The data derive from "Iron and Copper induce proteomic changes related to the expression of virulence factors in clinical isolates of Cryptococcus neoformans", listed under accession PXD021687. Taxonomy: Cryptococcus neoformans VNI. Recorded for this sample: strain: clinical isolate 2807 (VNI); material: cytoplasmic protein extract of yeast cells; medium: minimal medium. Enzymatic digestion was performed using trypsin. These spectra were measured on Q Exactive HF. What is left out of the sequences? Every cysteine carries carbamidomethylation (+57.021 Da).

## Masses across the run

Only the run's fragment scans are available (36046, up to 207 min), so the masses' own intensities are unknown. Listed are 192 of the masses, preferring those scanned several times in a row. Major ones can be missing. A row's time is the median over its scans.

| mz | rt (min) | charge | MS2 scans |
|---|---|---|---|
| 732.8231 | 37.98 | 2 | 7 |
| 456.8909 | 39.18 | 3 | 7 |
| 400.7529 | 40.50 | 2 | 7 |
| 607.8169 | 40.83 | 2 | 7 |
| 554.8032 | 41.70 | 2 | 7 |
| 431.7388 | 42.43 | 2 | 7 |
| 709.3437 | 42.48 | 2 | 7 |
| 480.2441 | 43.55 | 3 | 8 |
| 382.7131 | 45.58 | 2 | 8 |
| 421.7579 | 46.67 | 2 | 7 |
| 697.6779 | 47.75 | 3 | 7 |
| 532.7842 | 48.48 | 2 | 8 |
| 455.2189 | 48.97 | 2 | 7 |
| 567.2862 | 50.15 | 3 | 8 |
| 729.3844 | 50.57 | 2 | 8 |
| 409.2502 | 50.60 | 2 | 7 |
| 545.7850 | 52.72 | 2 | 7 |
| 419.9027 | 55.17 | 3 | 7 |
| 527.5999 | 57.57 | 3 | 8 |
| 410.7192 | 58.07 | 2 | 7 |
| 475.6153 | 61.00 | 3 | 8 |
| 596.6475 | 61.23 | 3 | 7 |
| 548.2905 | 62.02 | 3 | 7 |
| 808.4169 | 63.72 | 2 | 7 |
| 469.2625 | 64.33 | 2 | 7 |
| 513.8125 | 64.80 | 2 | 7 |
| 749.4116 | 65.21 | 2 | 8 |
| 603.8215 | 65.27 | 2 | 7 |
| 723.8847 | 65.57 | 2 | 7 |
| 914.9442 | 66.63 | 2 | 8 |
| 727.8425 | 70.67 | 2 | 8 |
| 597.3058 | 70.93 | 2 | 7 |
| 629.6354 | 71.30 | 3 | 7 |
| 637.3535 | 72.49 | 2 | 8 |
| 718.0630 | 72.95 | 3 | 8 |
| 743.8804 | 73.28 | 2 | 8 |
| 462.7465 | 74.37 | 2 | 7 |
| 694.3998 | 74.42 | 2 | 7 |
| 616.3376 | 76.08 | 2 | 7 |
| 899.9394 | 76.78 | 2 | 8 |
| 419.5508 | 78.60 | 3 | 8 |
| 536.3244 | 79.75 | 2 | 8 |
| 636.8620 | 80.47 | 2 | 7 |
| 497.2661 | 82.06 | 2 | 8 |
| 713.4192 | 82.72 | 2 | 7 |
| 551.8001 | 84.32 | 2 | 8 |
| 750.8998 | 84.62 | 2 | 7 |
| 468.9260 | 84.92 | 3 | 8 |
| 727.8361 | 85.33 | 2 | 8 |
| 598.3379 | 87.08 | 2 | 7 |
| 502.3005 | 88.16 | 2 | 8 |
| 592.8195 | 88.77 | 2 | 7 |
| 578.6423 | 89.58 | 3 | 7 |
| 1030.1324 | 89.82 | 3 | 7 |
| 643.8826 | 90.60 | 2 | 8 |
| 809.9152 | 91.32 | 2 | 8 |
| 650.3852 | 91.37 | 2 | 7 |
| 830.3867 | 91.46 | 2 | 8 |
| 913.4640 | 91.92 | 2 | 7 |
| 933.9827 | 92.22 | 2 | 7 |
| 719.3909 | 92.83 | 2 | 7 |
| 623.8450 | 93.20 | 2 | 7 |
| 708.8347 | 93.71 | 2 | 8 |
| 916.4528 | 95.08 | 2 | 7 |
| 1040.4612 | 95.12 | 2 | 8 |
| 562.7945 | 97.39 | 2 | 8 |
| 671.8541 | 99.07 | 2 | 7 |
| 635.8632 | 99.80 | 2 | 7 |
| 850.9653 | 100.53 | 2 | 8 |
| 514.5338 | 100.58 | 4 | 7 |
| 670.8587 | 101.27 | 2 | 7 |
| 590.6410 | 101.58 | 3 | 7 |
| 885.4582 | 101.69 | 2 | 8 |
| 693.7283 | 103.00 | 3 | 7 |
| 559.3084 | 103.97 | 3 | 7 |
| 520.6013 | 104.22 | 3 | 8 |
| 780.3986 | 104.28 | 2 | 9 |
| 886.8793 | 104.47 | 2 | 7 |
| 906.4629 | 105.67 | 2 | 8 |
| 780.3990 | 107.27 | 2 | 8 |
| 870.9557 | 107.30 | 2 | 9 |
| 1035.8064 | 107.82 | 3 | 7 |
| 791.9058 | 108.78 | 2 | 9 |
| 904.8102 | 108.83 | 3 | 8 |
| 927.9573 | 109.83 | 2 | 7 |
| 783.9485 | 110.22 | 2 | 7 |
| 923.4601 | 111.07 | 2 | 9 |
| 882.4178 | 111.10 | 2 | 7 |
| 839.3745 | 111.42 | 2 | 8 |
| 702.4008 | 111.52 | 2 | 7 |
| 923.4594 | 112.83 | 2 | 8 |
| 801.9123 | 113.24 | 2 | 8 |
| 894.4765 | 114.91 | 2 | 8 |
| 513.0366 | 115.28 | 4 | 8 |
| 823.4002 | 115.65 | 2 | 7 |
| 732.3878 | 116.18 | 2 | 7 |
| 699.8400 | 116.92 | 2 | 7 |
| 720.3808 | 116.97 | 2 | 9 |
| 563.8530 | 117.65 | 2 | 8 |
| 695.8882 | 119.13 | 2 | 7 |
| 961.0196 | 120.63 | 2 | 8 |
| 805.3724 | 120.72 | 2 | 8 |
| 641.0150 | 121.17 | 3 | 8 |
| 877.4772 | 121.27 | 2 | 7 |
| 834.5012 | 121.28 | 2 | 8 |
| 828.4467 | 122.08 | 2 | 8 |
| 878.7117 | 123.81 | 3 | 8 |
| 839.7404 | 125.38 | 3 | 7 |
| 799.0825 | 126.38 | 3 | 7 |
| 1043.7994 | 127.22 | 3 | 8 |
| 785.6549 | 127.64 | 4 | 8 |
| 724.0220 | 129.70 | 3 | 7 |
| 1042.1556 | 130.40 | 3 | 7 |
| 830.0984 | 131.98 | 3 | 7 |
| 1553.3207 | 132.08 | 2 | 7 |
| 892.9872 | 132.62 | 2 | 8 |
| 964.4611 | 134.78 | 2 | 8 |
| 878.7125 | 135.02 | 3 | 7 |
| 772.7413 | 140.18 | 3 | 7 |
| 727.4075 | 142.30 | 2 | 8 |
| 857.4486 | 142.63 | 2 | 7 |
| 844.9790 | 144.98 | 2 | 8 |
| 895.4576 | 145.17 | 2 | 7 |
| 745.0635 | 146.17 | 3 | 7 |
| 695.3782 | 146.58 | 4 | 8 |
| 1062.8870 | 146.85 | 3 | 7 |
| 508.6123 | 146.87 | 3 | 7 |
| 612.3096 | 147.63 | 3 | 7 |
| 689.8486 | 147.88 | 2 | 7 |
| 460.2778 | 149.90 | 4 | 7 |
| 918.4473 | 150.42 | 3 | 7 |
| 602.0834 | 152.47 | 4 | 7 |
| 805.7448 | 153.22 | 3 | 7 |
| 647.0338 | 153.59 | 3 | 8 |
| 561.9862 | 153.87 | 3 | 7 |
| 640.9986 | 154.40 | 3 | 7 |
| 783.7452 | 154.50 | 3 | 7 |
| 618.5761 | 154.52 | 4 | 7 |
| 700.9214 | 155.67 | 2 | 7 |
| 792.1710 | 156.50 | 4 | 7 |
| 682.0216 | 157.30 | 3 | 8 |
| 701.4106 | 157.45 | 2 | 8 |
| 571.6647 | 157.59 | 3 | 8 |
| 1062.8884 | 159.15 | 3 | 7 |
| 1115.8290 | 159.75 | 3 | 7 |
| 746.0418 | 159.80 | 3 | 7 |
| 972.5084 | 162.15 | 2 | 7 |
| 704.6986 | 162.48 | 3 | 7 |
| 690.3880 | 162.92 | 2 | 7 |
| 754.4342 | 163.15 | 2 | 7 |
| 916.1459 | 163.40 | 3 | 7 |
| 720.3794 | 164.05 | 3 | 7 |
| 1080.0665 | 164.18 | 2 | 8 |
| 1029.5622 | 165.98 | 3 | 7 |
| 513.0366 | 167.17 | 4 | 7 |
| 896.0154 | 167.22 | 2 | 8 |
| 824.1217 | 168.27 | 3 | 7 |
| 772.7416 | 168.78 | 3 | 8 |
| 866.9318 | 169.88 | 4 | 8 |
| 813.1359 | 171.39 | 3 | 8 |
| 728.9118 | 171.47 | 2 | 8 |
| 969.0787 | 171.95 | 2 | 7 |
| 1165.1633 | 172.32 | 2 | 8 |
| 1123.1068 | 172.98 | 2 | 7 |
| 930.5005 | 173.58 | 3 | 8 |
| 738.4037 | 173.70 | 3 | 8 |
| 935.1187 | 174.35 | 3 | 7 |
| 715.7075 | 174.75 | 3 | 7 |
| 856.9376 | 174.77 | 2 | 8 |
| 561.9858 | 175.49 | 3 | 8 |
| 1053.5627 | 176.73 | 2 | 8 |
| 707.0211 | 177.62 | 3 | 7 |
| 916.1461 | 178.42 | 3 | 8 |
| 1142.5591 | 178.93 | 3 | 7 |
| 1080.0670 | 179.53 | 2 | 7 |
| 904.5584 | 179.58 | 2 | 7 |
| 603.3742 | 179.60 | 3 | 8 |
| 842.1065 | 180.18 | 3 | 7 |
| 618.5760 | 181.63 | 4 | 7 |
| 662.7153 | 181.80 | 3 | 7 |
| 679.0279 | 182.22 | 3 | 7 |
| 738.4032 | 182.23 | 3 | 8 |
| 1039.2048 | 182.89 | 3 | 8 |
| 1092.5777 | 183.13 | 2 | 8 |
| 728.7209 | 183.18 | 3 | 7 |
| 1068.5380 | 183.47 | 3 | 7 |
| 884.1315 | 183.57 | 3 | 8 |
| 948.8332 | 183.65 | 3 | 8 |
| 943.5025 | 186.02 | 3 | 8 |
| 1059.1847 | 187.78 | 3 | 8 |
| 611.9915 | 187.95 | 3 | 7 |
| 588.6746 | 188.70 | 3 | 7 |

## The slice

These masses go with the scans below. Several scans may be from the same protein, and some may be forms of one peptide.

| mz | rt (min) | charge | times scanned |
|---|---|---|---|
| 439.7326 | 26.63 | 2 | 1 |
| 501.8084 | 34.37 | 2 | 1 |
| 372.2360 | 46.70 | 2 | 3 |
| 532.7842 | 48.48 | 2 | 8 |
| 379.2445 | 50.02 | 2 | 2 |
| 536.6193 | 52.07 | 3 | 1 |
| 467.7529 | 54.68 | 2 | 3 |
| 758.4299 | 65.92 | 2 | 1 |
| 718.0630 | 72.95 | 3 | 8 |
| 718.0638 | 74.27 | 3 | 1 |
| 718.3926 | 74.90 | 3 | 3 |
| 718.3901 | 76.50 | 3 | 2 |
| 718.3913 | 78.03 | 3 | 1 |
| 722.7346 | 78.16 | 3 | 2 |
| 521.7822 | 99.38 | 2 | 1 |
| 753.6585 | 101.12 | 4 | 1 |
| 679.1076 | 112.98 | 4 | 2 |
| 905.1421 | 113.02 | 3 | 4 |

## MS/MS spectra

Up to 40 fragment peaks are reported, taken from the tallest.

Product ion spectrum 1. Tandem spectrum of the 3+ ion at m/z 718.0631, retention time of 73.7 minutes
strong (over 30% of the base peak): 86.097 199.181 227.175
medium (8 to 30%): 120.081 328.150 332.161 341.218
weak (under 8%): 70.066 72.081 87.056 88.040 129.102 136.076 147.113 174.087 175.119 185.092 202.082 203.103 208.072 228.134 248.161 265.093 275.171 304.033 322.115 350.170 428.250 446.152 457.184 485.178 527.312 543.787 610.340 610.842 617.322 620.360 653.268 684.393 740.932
Interpretation: LINSDEIQSVVRPAGQAVQK, 0.90
Assigned peaks: 147.113 y1, 275.171 y2, 527.312 y10++, 620.360 y12++, 684.393 y13++, 740.932 y14++, 227.175 b2, 341.218 b3, 428.250 b4, 129.102 y1-H2O, 199.181 a2, 174.087 internal NS-CO, 202.082 internal NS, 228.134 internal IN, 446.152 internal NSDE, 70.066 imm. P, 72.081 imm. V, 86.097 imm. L/I, 87.056 imm. N, 88.040 imm. D

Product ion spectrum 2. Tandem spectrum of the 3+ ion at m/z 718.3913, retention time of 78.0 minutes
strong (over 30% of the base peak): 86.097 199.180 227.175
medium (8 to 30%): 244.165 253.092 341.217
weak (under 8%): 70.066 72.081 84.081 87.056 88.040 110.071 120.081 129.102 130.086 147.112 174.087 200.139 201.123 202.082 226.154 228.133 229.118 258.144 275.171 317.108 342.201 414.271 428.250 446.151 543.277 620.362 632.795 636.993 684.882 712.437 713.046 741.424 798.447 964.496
Relative to scan 1, the neutral mass is about 0.98 Da heavier. The peaks in common include scan 1's b2, b3, b4, y1, y2 and y12++. Shifted by that mass, divided by the ion's charge: scan 1's y13++ to 684.882, y14++ to 741.424.
Interpretation: LINSDEIQ(+0.98)SVVRPAGQAVQK, 0.98
Assigned peaks: 147.112 y1, 275.171 y2, 798.447 y8, 620.362 y12++, 684.882 y13++, 741.424 y14++, 227.175 b2, 341.217 b3, 428.250 b4, 543.277 b5, 129.102 y1-H2O, 130.086 y1-NH3, 258.144 y2-NH3, 199.180 a2, 174.087 internal NS-CO, 200.139 internal IN-CO, 202.082 internal NS, 228.133 internal IN, 317.108 internal NSD, 446.151 internal NSDE, 70.066 imm. P, 72.081 imm. V, 84.081 imm. K-NH3, 86.097 imm. L/I, 87.056 imm. N, 88.040 imm. D

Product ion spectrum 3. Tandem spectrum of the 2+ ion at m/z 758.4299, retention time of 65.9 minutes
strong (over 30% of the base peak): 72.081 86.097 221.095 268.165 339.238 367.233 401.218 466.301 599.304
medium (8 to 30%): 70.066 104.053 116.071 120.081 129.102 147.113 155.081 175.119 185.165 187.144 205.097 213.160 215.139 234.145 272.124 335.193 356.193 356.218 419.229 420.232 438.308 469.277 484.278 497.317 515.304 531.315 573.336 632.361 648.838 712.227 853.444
Interpretation: GPLVVYAKDEGIVR, 0.90
Assigned peaks: 175.119 y1, 573.336 y5, 155.081 b2, 268.165 b3, 367.233 b4, 466.301 b5, 339.238 a4, 438.308 a5, 70.066 imm. P, 72.081 imm. V, 86.097 imm. L/I

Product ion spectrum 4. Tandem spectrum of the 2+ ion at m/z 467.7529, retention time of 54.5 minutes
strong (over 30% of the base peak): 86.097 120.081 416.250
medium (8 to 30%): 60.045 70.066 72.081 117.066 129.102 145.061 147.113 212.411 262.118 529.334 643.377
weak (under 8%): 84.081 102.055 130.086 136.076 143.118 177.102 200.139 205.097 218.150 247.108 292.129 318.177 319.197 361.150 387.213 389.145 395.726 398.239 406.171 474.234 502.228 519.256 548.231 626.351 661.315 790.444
Interpretation: SGFNLPTAK, 0.99
Assigned peaks: 147.113 y1, 218.150 y2, 319.197 y3, 416.250 y4, 529.334 y5, 643.377 y6, 790.444 y7, 395.726 y7++, 145.061 b2, 292.129 b3, 406.171 b4, 519.256 b5, 129.102 y1-H2O, 130.086 y1-NH3, 200.139 y2-H2O, 398.239 y4-H2O, 626.351 y6-NH3, 387.213 y7-NH3++, 389.145 b4-NH3, 502.228 b5-NH3, 60.045 a1, 117.066 a2, 177.102 internal GF-CO, 205.097 internal GF, 262.118 internal FN, 70.066 imm. P, 84.081 imm. K-NH3, 86.097 imm. L/I, 120.081 imm. F

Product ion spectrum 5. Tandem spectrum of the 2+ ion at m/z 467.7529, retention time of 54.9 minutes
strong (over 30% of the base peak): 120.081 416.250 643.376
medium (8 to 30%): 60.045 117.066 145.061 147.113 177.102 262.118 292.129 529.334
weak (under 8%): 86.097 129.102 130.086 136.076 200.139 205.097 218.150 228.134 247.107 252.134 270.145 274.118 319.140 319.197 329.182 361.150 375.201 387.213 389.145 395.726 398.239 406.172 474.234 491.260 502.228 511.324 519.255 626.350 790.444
The same precursor as scan 4 and at about the same time. Shared peaks include that scan's y1, y2, y3, y4, y5, y6, y7 and y7++.
Interpretation: SGFNLPTAK, 0.99
Assigned peaks: 147.113 y1, 218.150 y2, 319.197 y3, 416.250 y4, 529.334 y5, 643.376 y6, 790.444 y7, 395.726 y7++, 145.061 b2, 292.129 b3, 406.172 b4, 519.255 b5, 129.102 y1-H2O, 130.086 y1-NH3, 200.139 y2-H2O, 398.239 y4-H2O, 511.324 y5-H2O, 626.350 y6-NH3, 387.213 y7-NH3++, 274.118 b3-H2O, 389.145 b4-NH3, 502.228 b5-NH3, 60.045 a1, 117.066 a2, 491.260 a5, 177.102 internal GF-CO, 205.097 internal GF, 228.134 internal NL, 252.134 internal PTA-H2O, 262.118 internal FN, 270.145 internal PTA, 319.140 internal GFN, 375.201 internal FNL, 86.097 imm. L/I, 120.081 imm. F

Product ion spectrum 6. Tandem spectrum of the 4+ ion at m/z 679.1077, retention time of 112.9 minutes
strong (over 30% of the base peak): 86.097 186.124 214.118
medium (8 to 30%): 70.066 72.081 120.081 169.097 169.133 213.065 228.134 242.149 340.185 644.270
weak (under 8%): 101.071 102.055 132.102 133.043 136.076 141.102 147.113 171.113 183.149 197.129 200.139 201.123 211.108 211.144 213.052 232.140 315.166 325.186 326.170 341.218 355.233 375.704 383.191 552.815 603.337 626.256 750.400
Interpretation: NVPGVETCPVESLNLLQLAPGGHVGR, 0.60
Assigned peaks: 232.140 y2, 340.185 y7++, 750.400 y8, 375.704 y8++, 552.815 y11++, 214.118 b2, 186.124 a2, 141.102 internal AP-CO, 169.097 internal AP, 169.133 internal VP-CO, 197.129 internal VP, 200.139 internal LN-CO, 201.123 internal SL, 228.134 internal LN, 242.149 internal LQ, 315.166 internal SLN, 326.170 internal PVE, 341.218 internal LNL, 355.233 internal LLQ, 383.191 internal PGVE, 644.270 internal PGVETC, 70.066 imm. P, 72.081 imm. V, 86.097 imm. L/I, 101.071 imm. Q, 102.055 imm. E, 133.043 imm. C(cam)

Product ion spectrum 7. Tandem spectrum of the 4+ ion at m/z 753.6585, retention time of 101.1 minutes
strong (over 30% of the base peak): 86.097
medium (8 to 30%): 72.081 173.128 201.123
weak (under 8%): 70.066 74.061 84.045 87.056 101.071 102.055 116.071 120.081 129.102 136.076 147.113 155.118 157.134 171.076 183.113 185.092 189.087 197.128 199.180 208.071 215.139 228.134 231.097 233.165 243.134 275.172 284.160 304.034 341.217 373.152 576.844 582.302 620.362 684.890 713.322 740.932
Relative to scan 1, the neutral mass is about 859.44 Da heavier. Recurring here: that scan's y1, y2, y12++ and y14++.
Interpretation: ISTSDVTRLINSDEIQSVVRPAGQAVQK, 0.60
Assigned peaks: 147.113 y1, 74.061 y1++, 275.172 y2, 576.844 y11++, 620.362 y12++, 740.932 y14++, 201.123 b2, 129.102 y1-H2O, 183.113 b2-H2O, 284.160 b3-H2O, 173.128 a2, 171.076 internal ST-H2O, 189.087 internal ST, 215.139 internal EI-CO, 228.134 internal IN, 243.134 internal EI, 341.217 internal LIN, 70.066 imm. P, 72.081 imm. V, 84.045 imm. E-H2O, 86.097 imm. L/I, 87.056 imm. N, 101.071 imm. Q, 102.055 imm. E

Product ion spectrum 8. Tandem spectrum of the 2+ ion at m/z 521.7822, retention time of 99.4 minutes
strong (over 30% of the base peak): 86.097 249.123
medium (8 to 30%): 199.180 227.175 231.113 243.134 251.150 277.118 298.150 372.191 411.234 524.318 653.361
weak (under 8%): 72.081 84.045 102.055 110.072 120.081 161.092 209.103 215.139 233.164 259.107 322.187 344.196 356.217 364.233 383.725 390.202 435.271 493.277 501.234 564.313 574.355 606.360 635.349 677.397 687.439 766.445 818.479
Interpretation: EFLEILHAA, 0.99
Assigned peaks: 161.092 y2, 298.150 y3, 411.234 y4, 524.318 y5, 653.361 y6, 766.445 y7, 383.725 y7++, 277.118 b2, 390.202 b3, 635.349 y6-H2O, 259.107 b2-H2O, 372.191 b3-H2O, 501.234 b4-H2O, 102.055 a1, 249.123 a2, 199.180 internal IL-CO, 209.103 internal HA, 215.139 internal LE-CO, 227.175 internal IL, 243.134 internal LE, 251.150 internal LH, 322.187 internal LHA, 356.217 internal LEI, 364.233 internal ILH, 435.271 internal ILHA, 493.277 internal EILH, 84.045 imm. E-H2O, 86.097 imm. L/I, 110.072 imm. H, 120.081 imm. F

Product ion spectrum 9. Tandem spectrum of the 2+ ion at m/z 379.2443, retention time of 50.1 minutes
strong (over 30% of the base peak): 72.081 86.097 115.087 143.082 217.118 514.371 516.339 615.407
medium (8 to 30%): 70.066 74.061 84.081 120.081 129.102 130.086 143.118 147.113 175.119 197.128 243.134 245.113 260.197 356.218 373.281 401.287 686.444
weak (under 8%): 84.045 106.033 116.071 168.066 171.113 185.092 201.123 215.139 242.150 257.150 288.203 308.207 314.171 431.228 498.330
Interpretation: AAVE(+14.02)LLK, 0.75 or AAVE(+14.02)ILK, 0.15
Assigned peaks under the best match: 147.113 y1, 260.197 y2, 373.281 y3, 516.339 y4, 615.407 y5, 308.207 y5++, 686.444 y6, 143.082 b2, 242.150 b3, 129.102 y1-H2O, 130.086 y1-NH3, 498.330 y4-H2O, 115.087 a2, 143.118 internal AV-CO, 171.113 internal AV, 215.139 internal VE(+14.02)-CO, 243.134 internal VE(+14.02), 257.150 internal E(+14.02)L, 314.171 internal AVE(+14.02), 356.218 internal VE(+14.02)L, 72.081 imm. V, 84.081 imm. K-NH3, 86.097 imm. L/I

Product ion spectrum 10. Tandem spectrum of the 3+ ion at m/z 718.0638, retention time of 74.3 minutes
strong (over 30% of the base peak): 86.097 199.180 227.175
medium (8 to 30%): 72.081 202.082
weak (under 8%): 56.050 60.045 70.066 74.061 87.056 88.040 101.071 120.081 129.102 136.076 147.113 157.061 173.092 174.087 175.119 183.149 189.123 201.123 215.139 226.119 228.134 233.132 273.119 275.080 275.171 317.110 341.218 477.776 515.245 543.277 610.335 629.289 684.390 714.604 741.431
The same precursor as scan 1. Recurring here: that scan's b2, b3, y1, y2 and y13++.
Interpretation: LINSDEIQSVVRPAGQAVQK, 0.90
Assigned peaks: 147.113 y1, 74.061 y1++, 275.171 y2, 477.776 y9++, 684.390 y13++, 227.175 b2, 341.218 b3, 543.277 b5, 129.102 y1-H2O, 199.180 a2, 174.087 internal NS-CO, 202.082 internal NS, 226.119 internal PAG, 228.134 internal IN, 317.110 internal NSD, 60.045 imm. S, 70.066 imm. P, 72.081 imm. V, 86.097 imm. L/I, 87.056 imm. N, 88.040 imm. D, 101.071 imm. Q

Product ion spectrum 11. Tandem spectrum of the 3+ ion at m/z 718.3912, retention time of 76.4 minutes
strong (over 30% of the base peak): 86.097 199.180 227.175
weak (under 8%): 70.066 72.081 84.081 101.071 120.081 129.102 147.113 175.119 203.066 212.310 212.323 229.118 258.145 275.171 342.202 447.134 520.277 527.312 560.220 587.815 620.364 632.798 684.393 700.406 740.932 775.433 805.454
Same precursor as scan 2, but 2 min earlier. A modification may sit on another residue here, which would move the fragments between the two sites. Recurring here: scan 2's b2, y1, y2 and y12++.
Interpretation: LIN(+0.98)SDEIQSVVRPAGQAVQK, 0.90
Assigned peaks: 147.113 y1, 275.171 y2, 527.312 y10++, 620.364 y12++, 684.393 y13++, 740.932 y14++, 805.454 y15++, 227.175 b2, 342.202 b3, 129.102 y1-H2O, 258.145 y2-NH3, 199.180 a2, 203.066 internal N(+0.98)S, 229.118 internal IN(+0.98), 447.134 internal N(+0.98)SDE, 70.066 imm. P, 72.081 imm. V, 84.081 imm. K-NH3, 86.097 imm. L/I, 101.071 imm. Q

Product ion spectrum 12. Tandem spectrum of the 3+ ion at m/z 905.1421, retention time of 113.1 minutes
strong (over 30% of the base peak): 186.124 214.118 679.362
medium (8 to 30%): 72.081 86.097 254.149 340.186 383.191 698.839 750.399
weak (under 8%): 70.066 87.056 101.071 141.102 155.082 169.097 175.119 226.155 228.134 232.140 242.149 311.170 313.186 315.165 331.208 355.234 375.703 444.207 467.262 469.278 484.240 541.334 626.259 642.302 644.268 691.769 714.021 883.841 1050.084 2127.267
Interpretation: NVPGVETCPVESLNLLQLAPGGHVGR, 0.90
Assigned peaks: 175.119 y1, 232.140 y2, 331.208 y3, 679.362 y7, 340.186 y7++, 750.399 y8, 375.703 y8++, 214.118 b2, 311.170 b3, 467.262 b5, 87.056 a1, 186.124 a2, 141.102 internal AP-CO, 155.082 internal PG, 169.097 internal AP, 228.134 internal LN, 242.149 internal LQ, 254.149 internal VPG, 313.186 internal QLA, 315.165 internal SLN, 355.234 internal LLQ, 383.191 internal PGVE, 444.207 internal ESLN, 469.278 internal NLLQ, 484.240 internal PGVET, 644.268 internal PGVETC, 70.066 imm. P, 72.081 imm. V, 86.097 imm. L/I, 101.071 imm. Q

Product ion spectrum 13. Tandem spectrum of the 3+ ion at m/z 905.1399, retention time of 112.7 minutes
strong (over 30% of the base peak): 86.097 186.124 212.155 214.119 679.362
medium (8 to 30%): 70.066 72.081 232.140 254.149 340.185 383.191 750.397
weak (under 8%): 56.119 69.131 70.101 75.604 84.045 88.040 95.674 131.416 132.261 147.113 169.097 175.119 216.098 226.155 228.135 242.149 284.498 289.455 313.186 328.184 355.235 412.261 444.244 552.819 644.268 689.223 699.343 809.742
The same precursor as scan 12 and at about the same time. Recurring here: that scan's b2, y1, y2, y7, y7++ and y8.
Interpretation: NVPGVETCPVESLNLLQLAPGGHVGR, 0.60
Assigned peaks: 175.119 y1, 232.140 y2, 679.362 y7, 340.185 y7++, 750.397 y8, 552.819 y11++, 214.119 b2, 186.124 a2, 169.097 internal AP, 228.135 internal LN, 242.149 internal LQ, 254.149 internal VPG, 313.186 internal QLA, 355.235 internal LLQ, 383.191 internal PGVE, 644.268 internal PGVETC, 70.066 imm. P, 72.081 imm. V, 84.045 imm. E-H2O, 86.097 imm. L/I

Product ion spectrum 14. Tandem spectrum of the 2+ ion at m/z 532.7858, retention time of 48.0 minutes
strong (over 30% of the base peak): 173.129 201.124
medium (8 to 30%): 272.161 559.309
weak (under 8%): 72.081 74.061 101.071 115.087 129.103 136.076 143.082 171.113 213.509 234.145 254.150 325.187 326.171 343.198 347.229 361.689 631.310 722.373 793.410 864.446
Interpretation: TVAAYPDISK, 0.99
Assigned peaks: 234.145 y2, 347.229 y3, 559.309 y5, 722.373 y6, 361.689 y6++, 793.410 y7, 864.446 y8, 201.124 b2, 272.161 b3, 343.198 b4, 129.103 y1-H2O, 254.150 b3-H2O, 325.187 b4-H2O, 74.061 a1, 173.129 a2, 115.087 internal AA-CO, 143.082 internal AA, 171.113 internal VA, 326.171 internal PDI, 72.081 imm. V, 136.076 imm. Y

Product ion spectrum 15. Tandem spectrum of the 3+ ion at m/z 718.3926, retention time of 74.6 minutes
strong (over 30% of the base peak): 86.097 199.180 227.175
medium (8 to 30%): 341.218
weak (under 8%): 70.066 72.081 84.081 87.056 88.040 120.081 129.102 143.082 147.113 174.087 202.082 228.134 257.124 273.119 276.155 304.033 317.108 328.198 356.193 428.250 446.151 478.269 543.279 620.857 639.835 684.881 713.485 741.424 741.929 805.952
Same precursor as scan 2, but 3 min earlier. A modification may sit on another residue here, which would move the fragments between the two sites. Recurring here: scan 2's b2, b3, b4, b5, y1, y13++ and y14++.
Interpretation: LINSDEIQSVVRPAGQAVQ(+0.98)K, 0.90 or LINSDEIQSVVRPAGQ(+0.98)AVQK, 0.05
Assigned peaks under the best match: 147.113 y1, 276.155 y2, 478.269 y9++, 620.857 y12++, 684.881 y13++, 741.424 y14++, 805.952 y15++, 227.175 b2, 341.218 b3, 428.250 b4, 543.279 b5, 129.102 y1-H2O, 199.180 a2, 174.087 internal NS-CO, 202.082 internal NS, 228.134 internal IN, 257.124 internal AGQ, 317.108 internal NSD, 356.193 internal GQAV, 446.151 internal NSDE, 70.066 imm. P, 72.081 imm. V, 84.081 imm. K-NH3, 86.097 imm. L/I, 87.056 imm. N, 88.040 imm. D, 741.929 y14++ iso1

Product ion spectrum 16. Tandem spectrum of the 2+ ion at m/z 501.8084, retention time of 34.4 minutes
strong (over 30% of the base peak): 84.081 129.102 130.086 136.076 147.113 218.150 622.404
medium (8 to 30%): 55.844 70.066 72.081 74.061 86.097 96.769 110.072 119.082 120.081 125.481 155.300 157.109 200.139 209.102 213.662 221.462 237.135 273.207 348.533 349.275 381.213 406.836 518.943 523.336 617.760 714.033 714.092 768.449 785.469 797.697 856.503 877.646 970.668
Interpretation: RGPLVVYAK, 0.99
Assigned peaks: 147.113 y1, 218.150 y2, 381.213 y3, 523.336 b5, 622.404 b6, 785.469 b7, 856.503 b8, 129.102 y1-H2O, 130.086 y1-NH3, 200.139 y2-H2O, 70.066 imm. P, 72.081 imm. V, 84.081 imm. K-NH3, 86.097 imm. L/I, 136.076 imm. Y

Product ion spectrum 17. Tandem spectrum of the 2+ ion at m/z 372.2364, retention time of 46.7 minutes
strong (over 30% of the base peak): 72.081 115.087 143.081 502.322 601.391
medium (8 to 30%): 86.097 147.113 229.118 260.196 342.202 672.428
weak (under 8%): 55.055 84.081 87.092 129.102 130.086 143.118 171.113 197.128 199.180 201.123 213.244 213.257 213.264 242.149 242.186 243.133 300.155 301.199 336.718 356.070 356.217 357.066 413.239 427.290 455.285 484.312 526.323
Interpretation: AAVELLK, 0.40 or AAVEILK, 0.40
Assigned peaks under the best match: 147.113 y1, 260.196 y2, 502.322 y4, 601.391 y5, 301.199 y5++, 672.428 y6, 336.718 y6++, 143.081 b2, 242.149 b3, 129.102 y1-H2O, 130.086 y1-NH3, 242.186 y2-H2O, 484.312 y4-H2O, 115.087 a2, 143.118 internal AV-CO, 171.113 internal AV, 201.123 internal VE-CO, 229.118 internal VE, 243.133 internal EL, 300.155 internal AVE, 342.202 internal VEL, 356.217 internal ELL, 413.239 internal AVEL, 455.285 internal VELL, 72.081 imm. V, 84.081 imm. K-NH3, 86.097 imm. L/I

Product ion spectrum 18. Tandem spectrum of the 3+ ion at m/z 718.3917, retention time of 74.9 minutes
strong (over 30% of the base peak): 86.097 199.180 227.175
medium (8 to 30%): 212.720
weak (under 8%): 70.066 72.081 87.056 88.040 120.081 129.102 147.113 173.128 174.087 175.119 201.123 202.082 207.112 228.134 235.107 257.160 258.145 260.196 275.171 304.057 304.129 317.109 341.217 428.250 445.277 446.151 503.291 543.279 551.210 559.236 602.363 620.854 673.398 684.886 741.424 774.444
Same precursor as scan 2, but 3 min earlier. A modification may sit on another residue here, which would move the fragments between the two sites. The peaks in common include that scan's b2, b3, b4, b5, y1, y2, y13++ and y14++.
Interpretation: LINSDEIQSVVRPAGQ(+0.98)AVQK, 0.80 or LINSDEIQ(+0.98)SVVRPAGQAVQK, 0.10
Assigned peaks under the best match: 147.113 y1, 275.171 y2, 445.277 y4, 620.854 y12++, 684.886 y13++, 741.424 y14++, 227.175 b2, 341.217 b3, 428.250 b4, 543.279 b5, 129.102 y1-H2O, 257.160 y2-H2O, 258.145 y2-NH3, 199.180 a2, 174.087 internal NS-CO, 202.082 internal NS, 228.134 internal IN, 317.109 internal NSD, 446.151 internal NSDE, 70.066 imm. P, 72.081 imm. V, 86.097 imm. L/I, 87.056 imm. N, 88.040 imm. D

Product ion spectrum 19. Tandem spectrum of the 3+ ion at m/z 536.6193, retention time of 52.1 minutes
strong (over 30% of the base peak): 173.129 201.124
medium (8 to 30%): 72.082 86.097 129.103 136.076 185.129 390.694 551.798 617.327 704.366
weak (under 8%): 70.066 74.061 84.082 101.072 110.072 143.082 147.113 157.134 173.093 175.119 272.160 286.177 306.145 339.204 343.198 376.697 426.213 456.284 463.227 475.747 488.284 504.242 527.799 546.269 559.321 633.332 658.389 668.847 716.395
Compared with scan 14, the neutral mass is about 543.28 Da heavier. Shared peaks include scan 14's b2, b3 and b4. Shifted by that mass, divided by the ion's charge: scan 14's y6++ to 633.332 (y11++ here).
Interpretation: TVAAYPDISKVSNSR, 0.90
Assigned peaks: 175.119 y1, 463.227 y4, 551.798 y10++, 633.332 y11++, 668.847 y12++, 704.366 y13++, 201.124 b2, 272.160 b3, 343.198 b4, 74.061 a1, 173.129 a2, 143.082 internal AA, 306.145 internal AAY, 70.066 imm. P, 72.082 imm. V, 84.082 imm. K-NH3, 86.097 imm. L/I, 136.076 imm. Y
Probable second peptide in the scan: IATAVLEAER/2 at m/z 536.80, with 185.129 b2, 286.177 b3, 456.284 b5, 504.242 y4, 617.327 y5, 716.395 y6

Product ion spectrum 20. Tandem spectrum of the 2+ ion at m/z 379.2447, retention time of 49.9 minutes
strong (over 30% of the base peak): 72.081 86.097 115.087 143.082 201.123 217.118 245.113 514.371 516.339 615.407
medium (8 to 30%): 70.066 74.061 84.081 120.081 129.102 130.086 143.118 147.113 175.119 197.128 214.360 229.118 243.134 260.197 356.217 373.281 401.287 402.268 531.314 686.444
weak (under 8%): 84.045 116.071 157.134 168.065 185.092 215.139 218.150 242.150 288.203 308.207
Interpretation: AAVE(+14.02)LLK, 0.75 or AAVE(+14.02)ILK, 0.15
Assigned peaks under the best match: 147.113 y1, 260.197 y2, 373.281 y3, 516.339 y4, 615.407 y5, 308.207 y5++, 686.444 y6, 143.082 b2, 242.150 b3, 129.102 y1-H2O, 130.086 y1-NH3, 115.087 a2, 215.139 internal VE(+14.02)-CO, 243.134 internal VE(+14.02), 356.217 internal VE(+14.02)L, 72.081 imm. V, 84.081 imm. K-NH3, 86.097 imm. L/I

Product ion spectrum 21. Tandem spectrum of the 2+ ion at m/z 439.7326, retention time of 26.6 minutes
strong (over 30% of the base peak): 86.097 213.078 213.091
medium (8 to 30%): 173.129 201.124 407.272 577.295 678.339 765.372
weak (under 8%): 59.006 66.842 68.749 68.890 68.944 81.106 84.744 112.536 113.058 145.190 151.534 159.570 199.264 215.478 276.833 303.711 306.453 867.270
Interpretation: ISTSDVTR, 0.70
Assigned peaks: 577.295 y5, 678.339 y6, 765.372 y7, 201.124 b2, 173.129 a2, 86.097 imm. L/I

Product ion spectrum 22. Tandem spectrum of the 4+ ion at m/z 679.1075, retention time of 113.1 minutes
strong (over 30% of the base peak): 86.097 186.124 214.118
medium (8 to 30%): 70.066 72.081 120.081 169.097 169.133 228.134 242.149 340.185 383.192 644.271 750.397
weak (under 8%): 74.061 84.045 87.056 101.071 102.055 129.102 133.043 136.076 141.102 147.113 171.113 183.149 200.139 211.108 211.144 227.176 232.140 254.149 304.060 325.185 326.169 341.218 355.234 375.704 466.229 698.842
Same neutral mass as scan 12, at another charge and at about the same time. Recurring here: that scan's b2, y2, y7++, y8 and y8++.
Interpretation: NVPGVETCPVESLNLLQLAPGGHVGR, 0.60
Assigned peaks: 232.140 y2, 340.185 y7++, 750.397 y8, 375.704 y8++, 214.118 b2, 87.056 a1, 186.124 a2, 141.102 internal AP-CO, 169.097 internal AP, 200.139 internal LN-CO, 227.176 internal LL, 228.134 internal LN, 242.149 internal LQ, 254.149 internal VPG, 326.169 internal PVE, 341.218 internal LNL, 355.234 internal LLQ, 383.192 internal PGVE, 644.271 internal PGVETC, 70.066 imm. P, 72.081 imm. V, 74.061 imm. T, 84.045 imm. E-H2O, 86.097 imm. L/I, 101.071 imm. Q, 102.055 imm. E, 133.043 imm. C(cam)

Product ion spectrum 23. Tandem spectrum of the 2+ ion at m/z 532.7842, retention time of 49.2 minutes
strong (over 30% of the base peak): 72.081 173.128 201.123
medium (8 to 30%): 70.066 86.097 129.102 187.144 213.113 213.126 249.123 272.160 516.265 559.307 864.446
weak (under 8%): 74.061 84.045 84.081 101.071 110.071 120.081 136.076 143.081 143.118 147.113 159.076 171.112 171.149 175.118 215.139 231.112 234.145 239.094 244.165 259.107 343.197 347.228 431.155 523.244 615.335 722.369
Same precursor as scan 14. Recurring here: scan 14's b2, b3, b4, y2, y3, y5, y6 and y8.
Interpretation: TVAAYPDISK, 0.99
Assigned peaks: 147.113 y1, 234.145 y2, 347.228 y3, 559.307 y5, 722.369 y6, 864.446 y8, 201.123 b2, 272.160 b3, 343.197 b4, 129.102 y1-H2O, 74.061 a1, 173.128 a2, 244.165 a3, 143.081 internal AA, 143.118 internal VA-CO, 171.112 internal VA, 70.066 imm. P, 72.081 imm. V, 84.081 imm. K-NH3, 86.097 imm. L/I, 136.076 imm. Y

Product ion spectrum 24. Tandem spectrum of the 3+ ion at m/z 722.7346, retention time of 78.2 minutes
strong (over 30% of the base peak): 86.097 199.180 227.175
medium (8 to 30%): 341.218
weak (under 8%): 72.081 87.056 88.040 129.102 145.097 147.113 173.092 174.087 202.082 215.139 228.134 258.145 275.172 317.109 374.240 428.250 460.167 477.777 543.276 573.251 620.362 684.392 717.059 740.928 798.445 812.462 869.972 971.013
Against scan 10, this peptide measures about 14.01 Da heavier. Recurring here: scan 10's b2, b3, b5, y1, y2, y9++ and y13++.
Interpretation: LINSDE(+14.02)IQSVVRPAGQAVQK, 0.90
Assigned peaks: 147.113 y1, 275.172 y2, 374.240 y3, 798.445 y8, 477.777 y9++, 620.362 y12++, 684.392 y13++, 740.928 y14++, 812.462 y15++, 869.972 y16++, 227.175 b2, 341.218 b3, 428.250 b4, 543.276 b5, 129.102 y1-H2O, 258.145 y2-NH3, 199.180 a2, 717.059 prec-NH3+++, 174.087 internal NS-CO, 202.082 internal NS, 228.134 internal IN, 317.109 internal NSD, 460.167 internal NSDE(+14.02), 72.081 imm. V, 86.097 imm. L/I, 87.056 imm. N, 88.040 imm. D

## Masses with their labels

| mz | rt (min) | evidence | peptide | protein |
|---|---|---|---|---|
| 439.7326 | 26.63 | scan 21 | ISTSDVTR (uncertain) | Large subunit ribosomal protein L4e (J9W0B1), if the peptide is right |
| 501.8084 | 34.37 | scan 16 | RGPLVVYAK | Large subunit ribosomal protein L4e (J9W0B1) |
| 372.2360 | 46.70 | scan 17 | AAVELLK (only a guess) | Large subunit ribosomal protein L4e (J9W0B1), if the peptide is right |
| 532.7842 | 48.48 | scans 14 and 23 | TVAAYPDISK | Large subunit ribosomal protein L4e (J9W0B1) |
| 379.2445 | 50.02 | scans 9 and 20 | AAVE(+14.02)LLK (I or L uncertain) | Large subunit ribosomal protein L4e (J9W0B1) |
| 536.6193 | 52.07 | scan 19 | TVAAYPDISKVSNSR | Large subunit ribosomal protein L4e (J9W0B1) |
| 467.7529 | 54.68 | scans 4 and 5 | SGFNLPTAK | Large subunit ribosomal protein L4e (J9W0B1) |
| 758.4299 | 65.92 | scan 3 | GPLVVYAKDEGIVR | Large subunit ribosomal protein L4e (J9W0B1) |
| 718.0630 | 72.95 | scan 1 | LINSDEIQSVVRPAGQAVQK | Large subunit ribosomal protein L4e (J9W0B1) |
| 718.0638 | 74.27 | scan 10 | LINSDEIQSVVRPAGQAVQK | Large subunit ribosomal protein L4e (J9W0B1) |
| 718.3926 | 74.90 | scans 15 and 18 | LINSDEIQSVVRPAGQAVQ(+0.98)K (site uncertain) | Large subunit ribosomal protein L4e (J9W0B1) |
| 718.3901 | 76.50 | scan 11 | LIN(+0.98)SDEIQSVVRPAGQAVQK | Large subunit ribosomal protein L4e (J9W0B1) |
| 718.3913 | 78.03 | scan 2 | LINSDEIQ(+0.98)SVVRPAGQAVQK | Large subunit ribosomal protein L4e (J9W0B1) |
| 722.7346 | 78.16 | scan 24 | LINSDE(+14.02)IQSVVRPAGQAVQK | Large subunit ribosomal protein L4e (J9W0B1) |
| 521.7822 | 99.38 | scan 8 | EFLEILHAA | Large subunit ribosomal protein L4e (J9W0B1) |
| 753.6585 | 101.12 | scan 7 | ISTSDVTRLINSDEIQSVVRPAGQAVQK (uncertain) | Large subunit ribosomal protein L4e (J9W0B1), if the peptide is right |
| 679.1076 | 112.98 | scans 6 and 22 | NVPGVETCPVESLNLLQLAPGGHVGR (uncertain) | Large subunit ribosomal protein L4e (J9W0B1), if the peptide is right |
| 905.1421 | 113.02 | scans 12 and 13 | NVPGVETCPVESLNLLQLAPGGHVGR | Large subunit ribosomal protein L4e (J9W0B1) |

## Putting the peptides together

- Scans 1, 2, 3, 4, 5, 8, 9, 10, 11, 12, 14, 15, 16, 18, 19, 20, 23 and 24: 9 peptides of Large subunit ribosomal protein L4e (CNAG_04762, J9W0B1). These scans cover residues 164-185, 203-217, 221-246, 266-274, 283-302 and 355-363 of its 363 residues. Scans 6, 7, 13, 17, 21 and 22 may belong here too.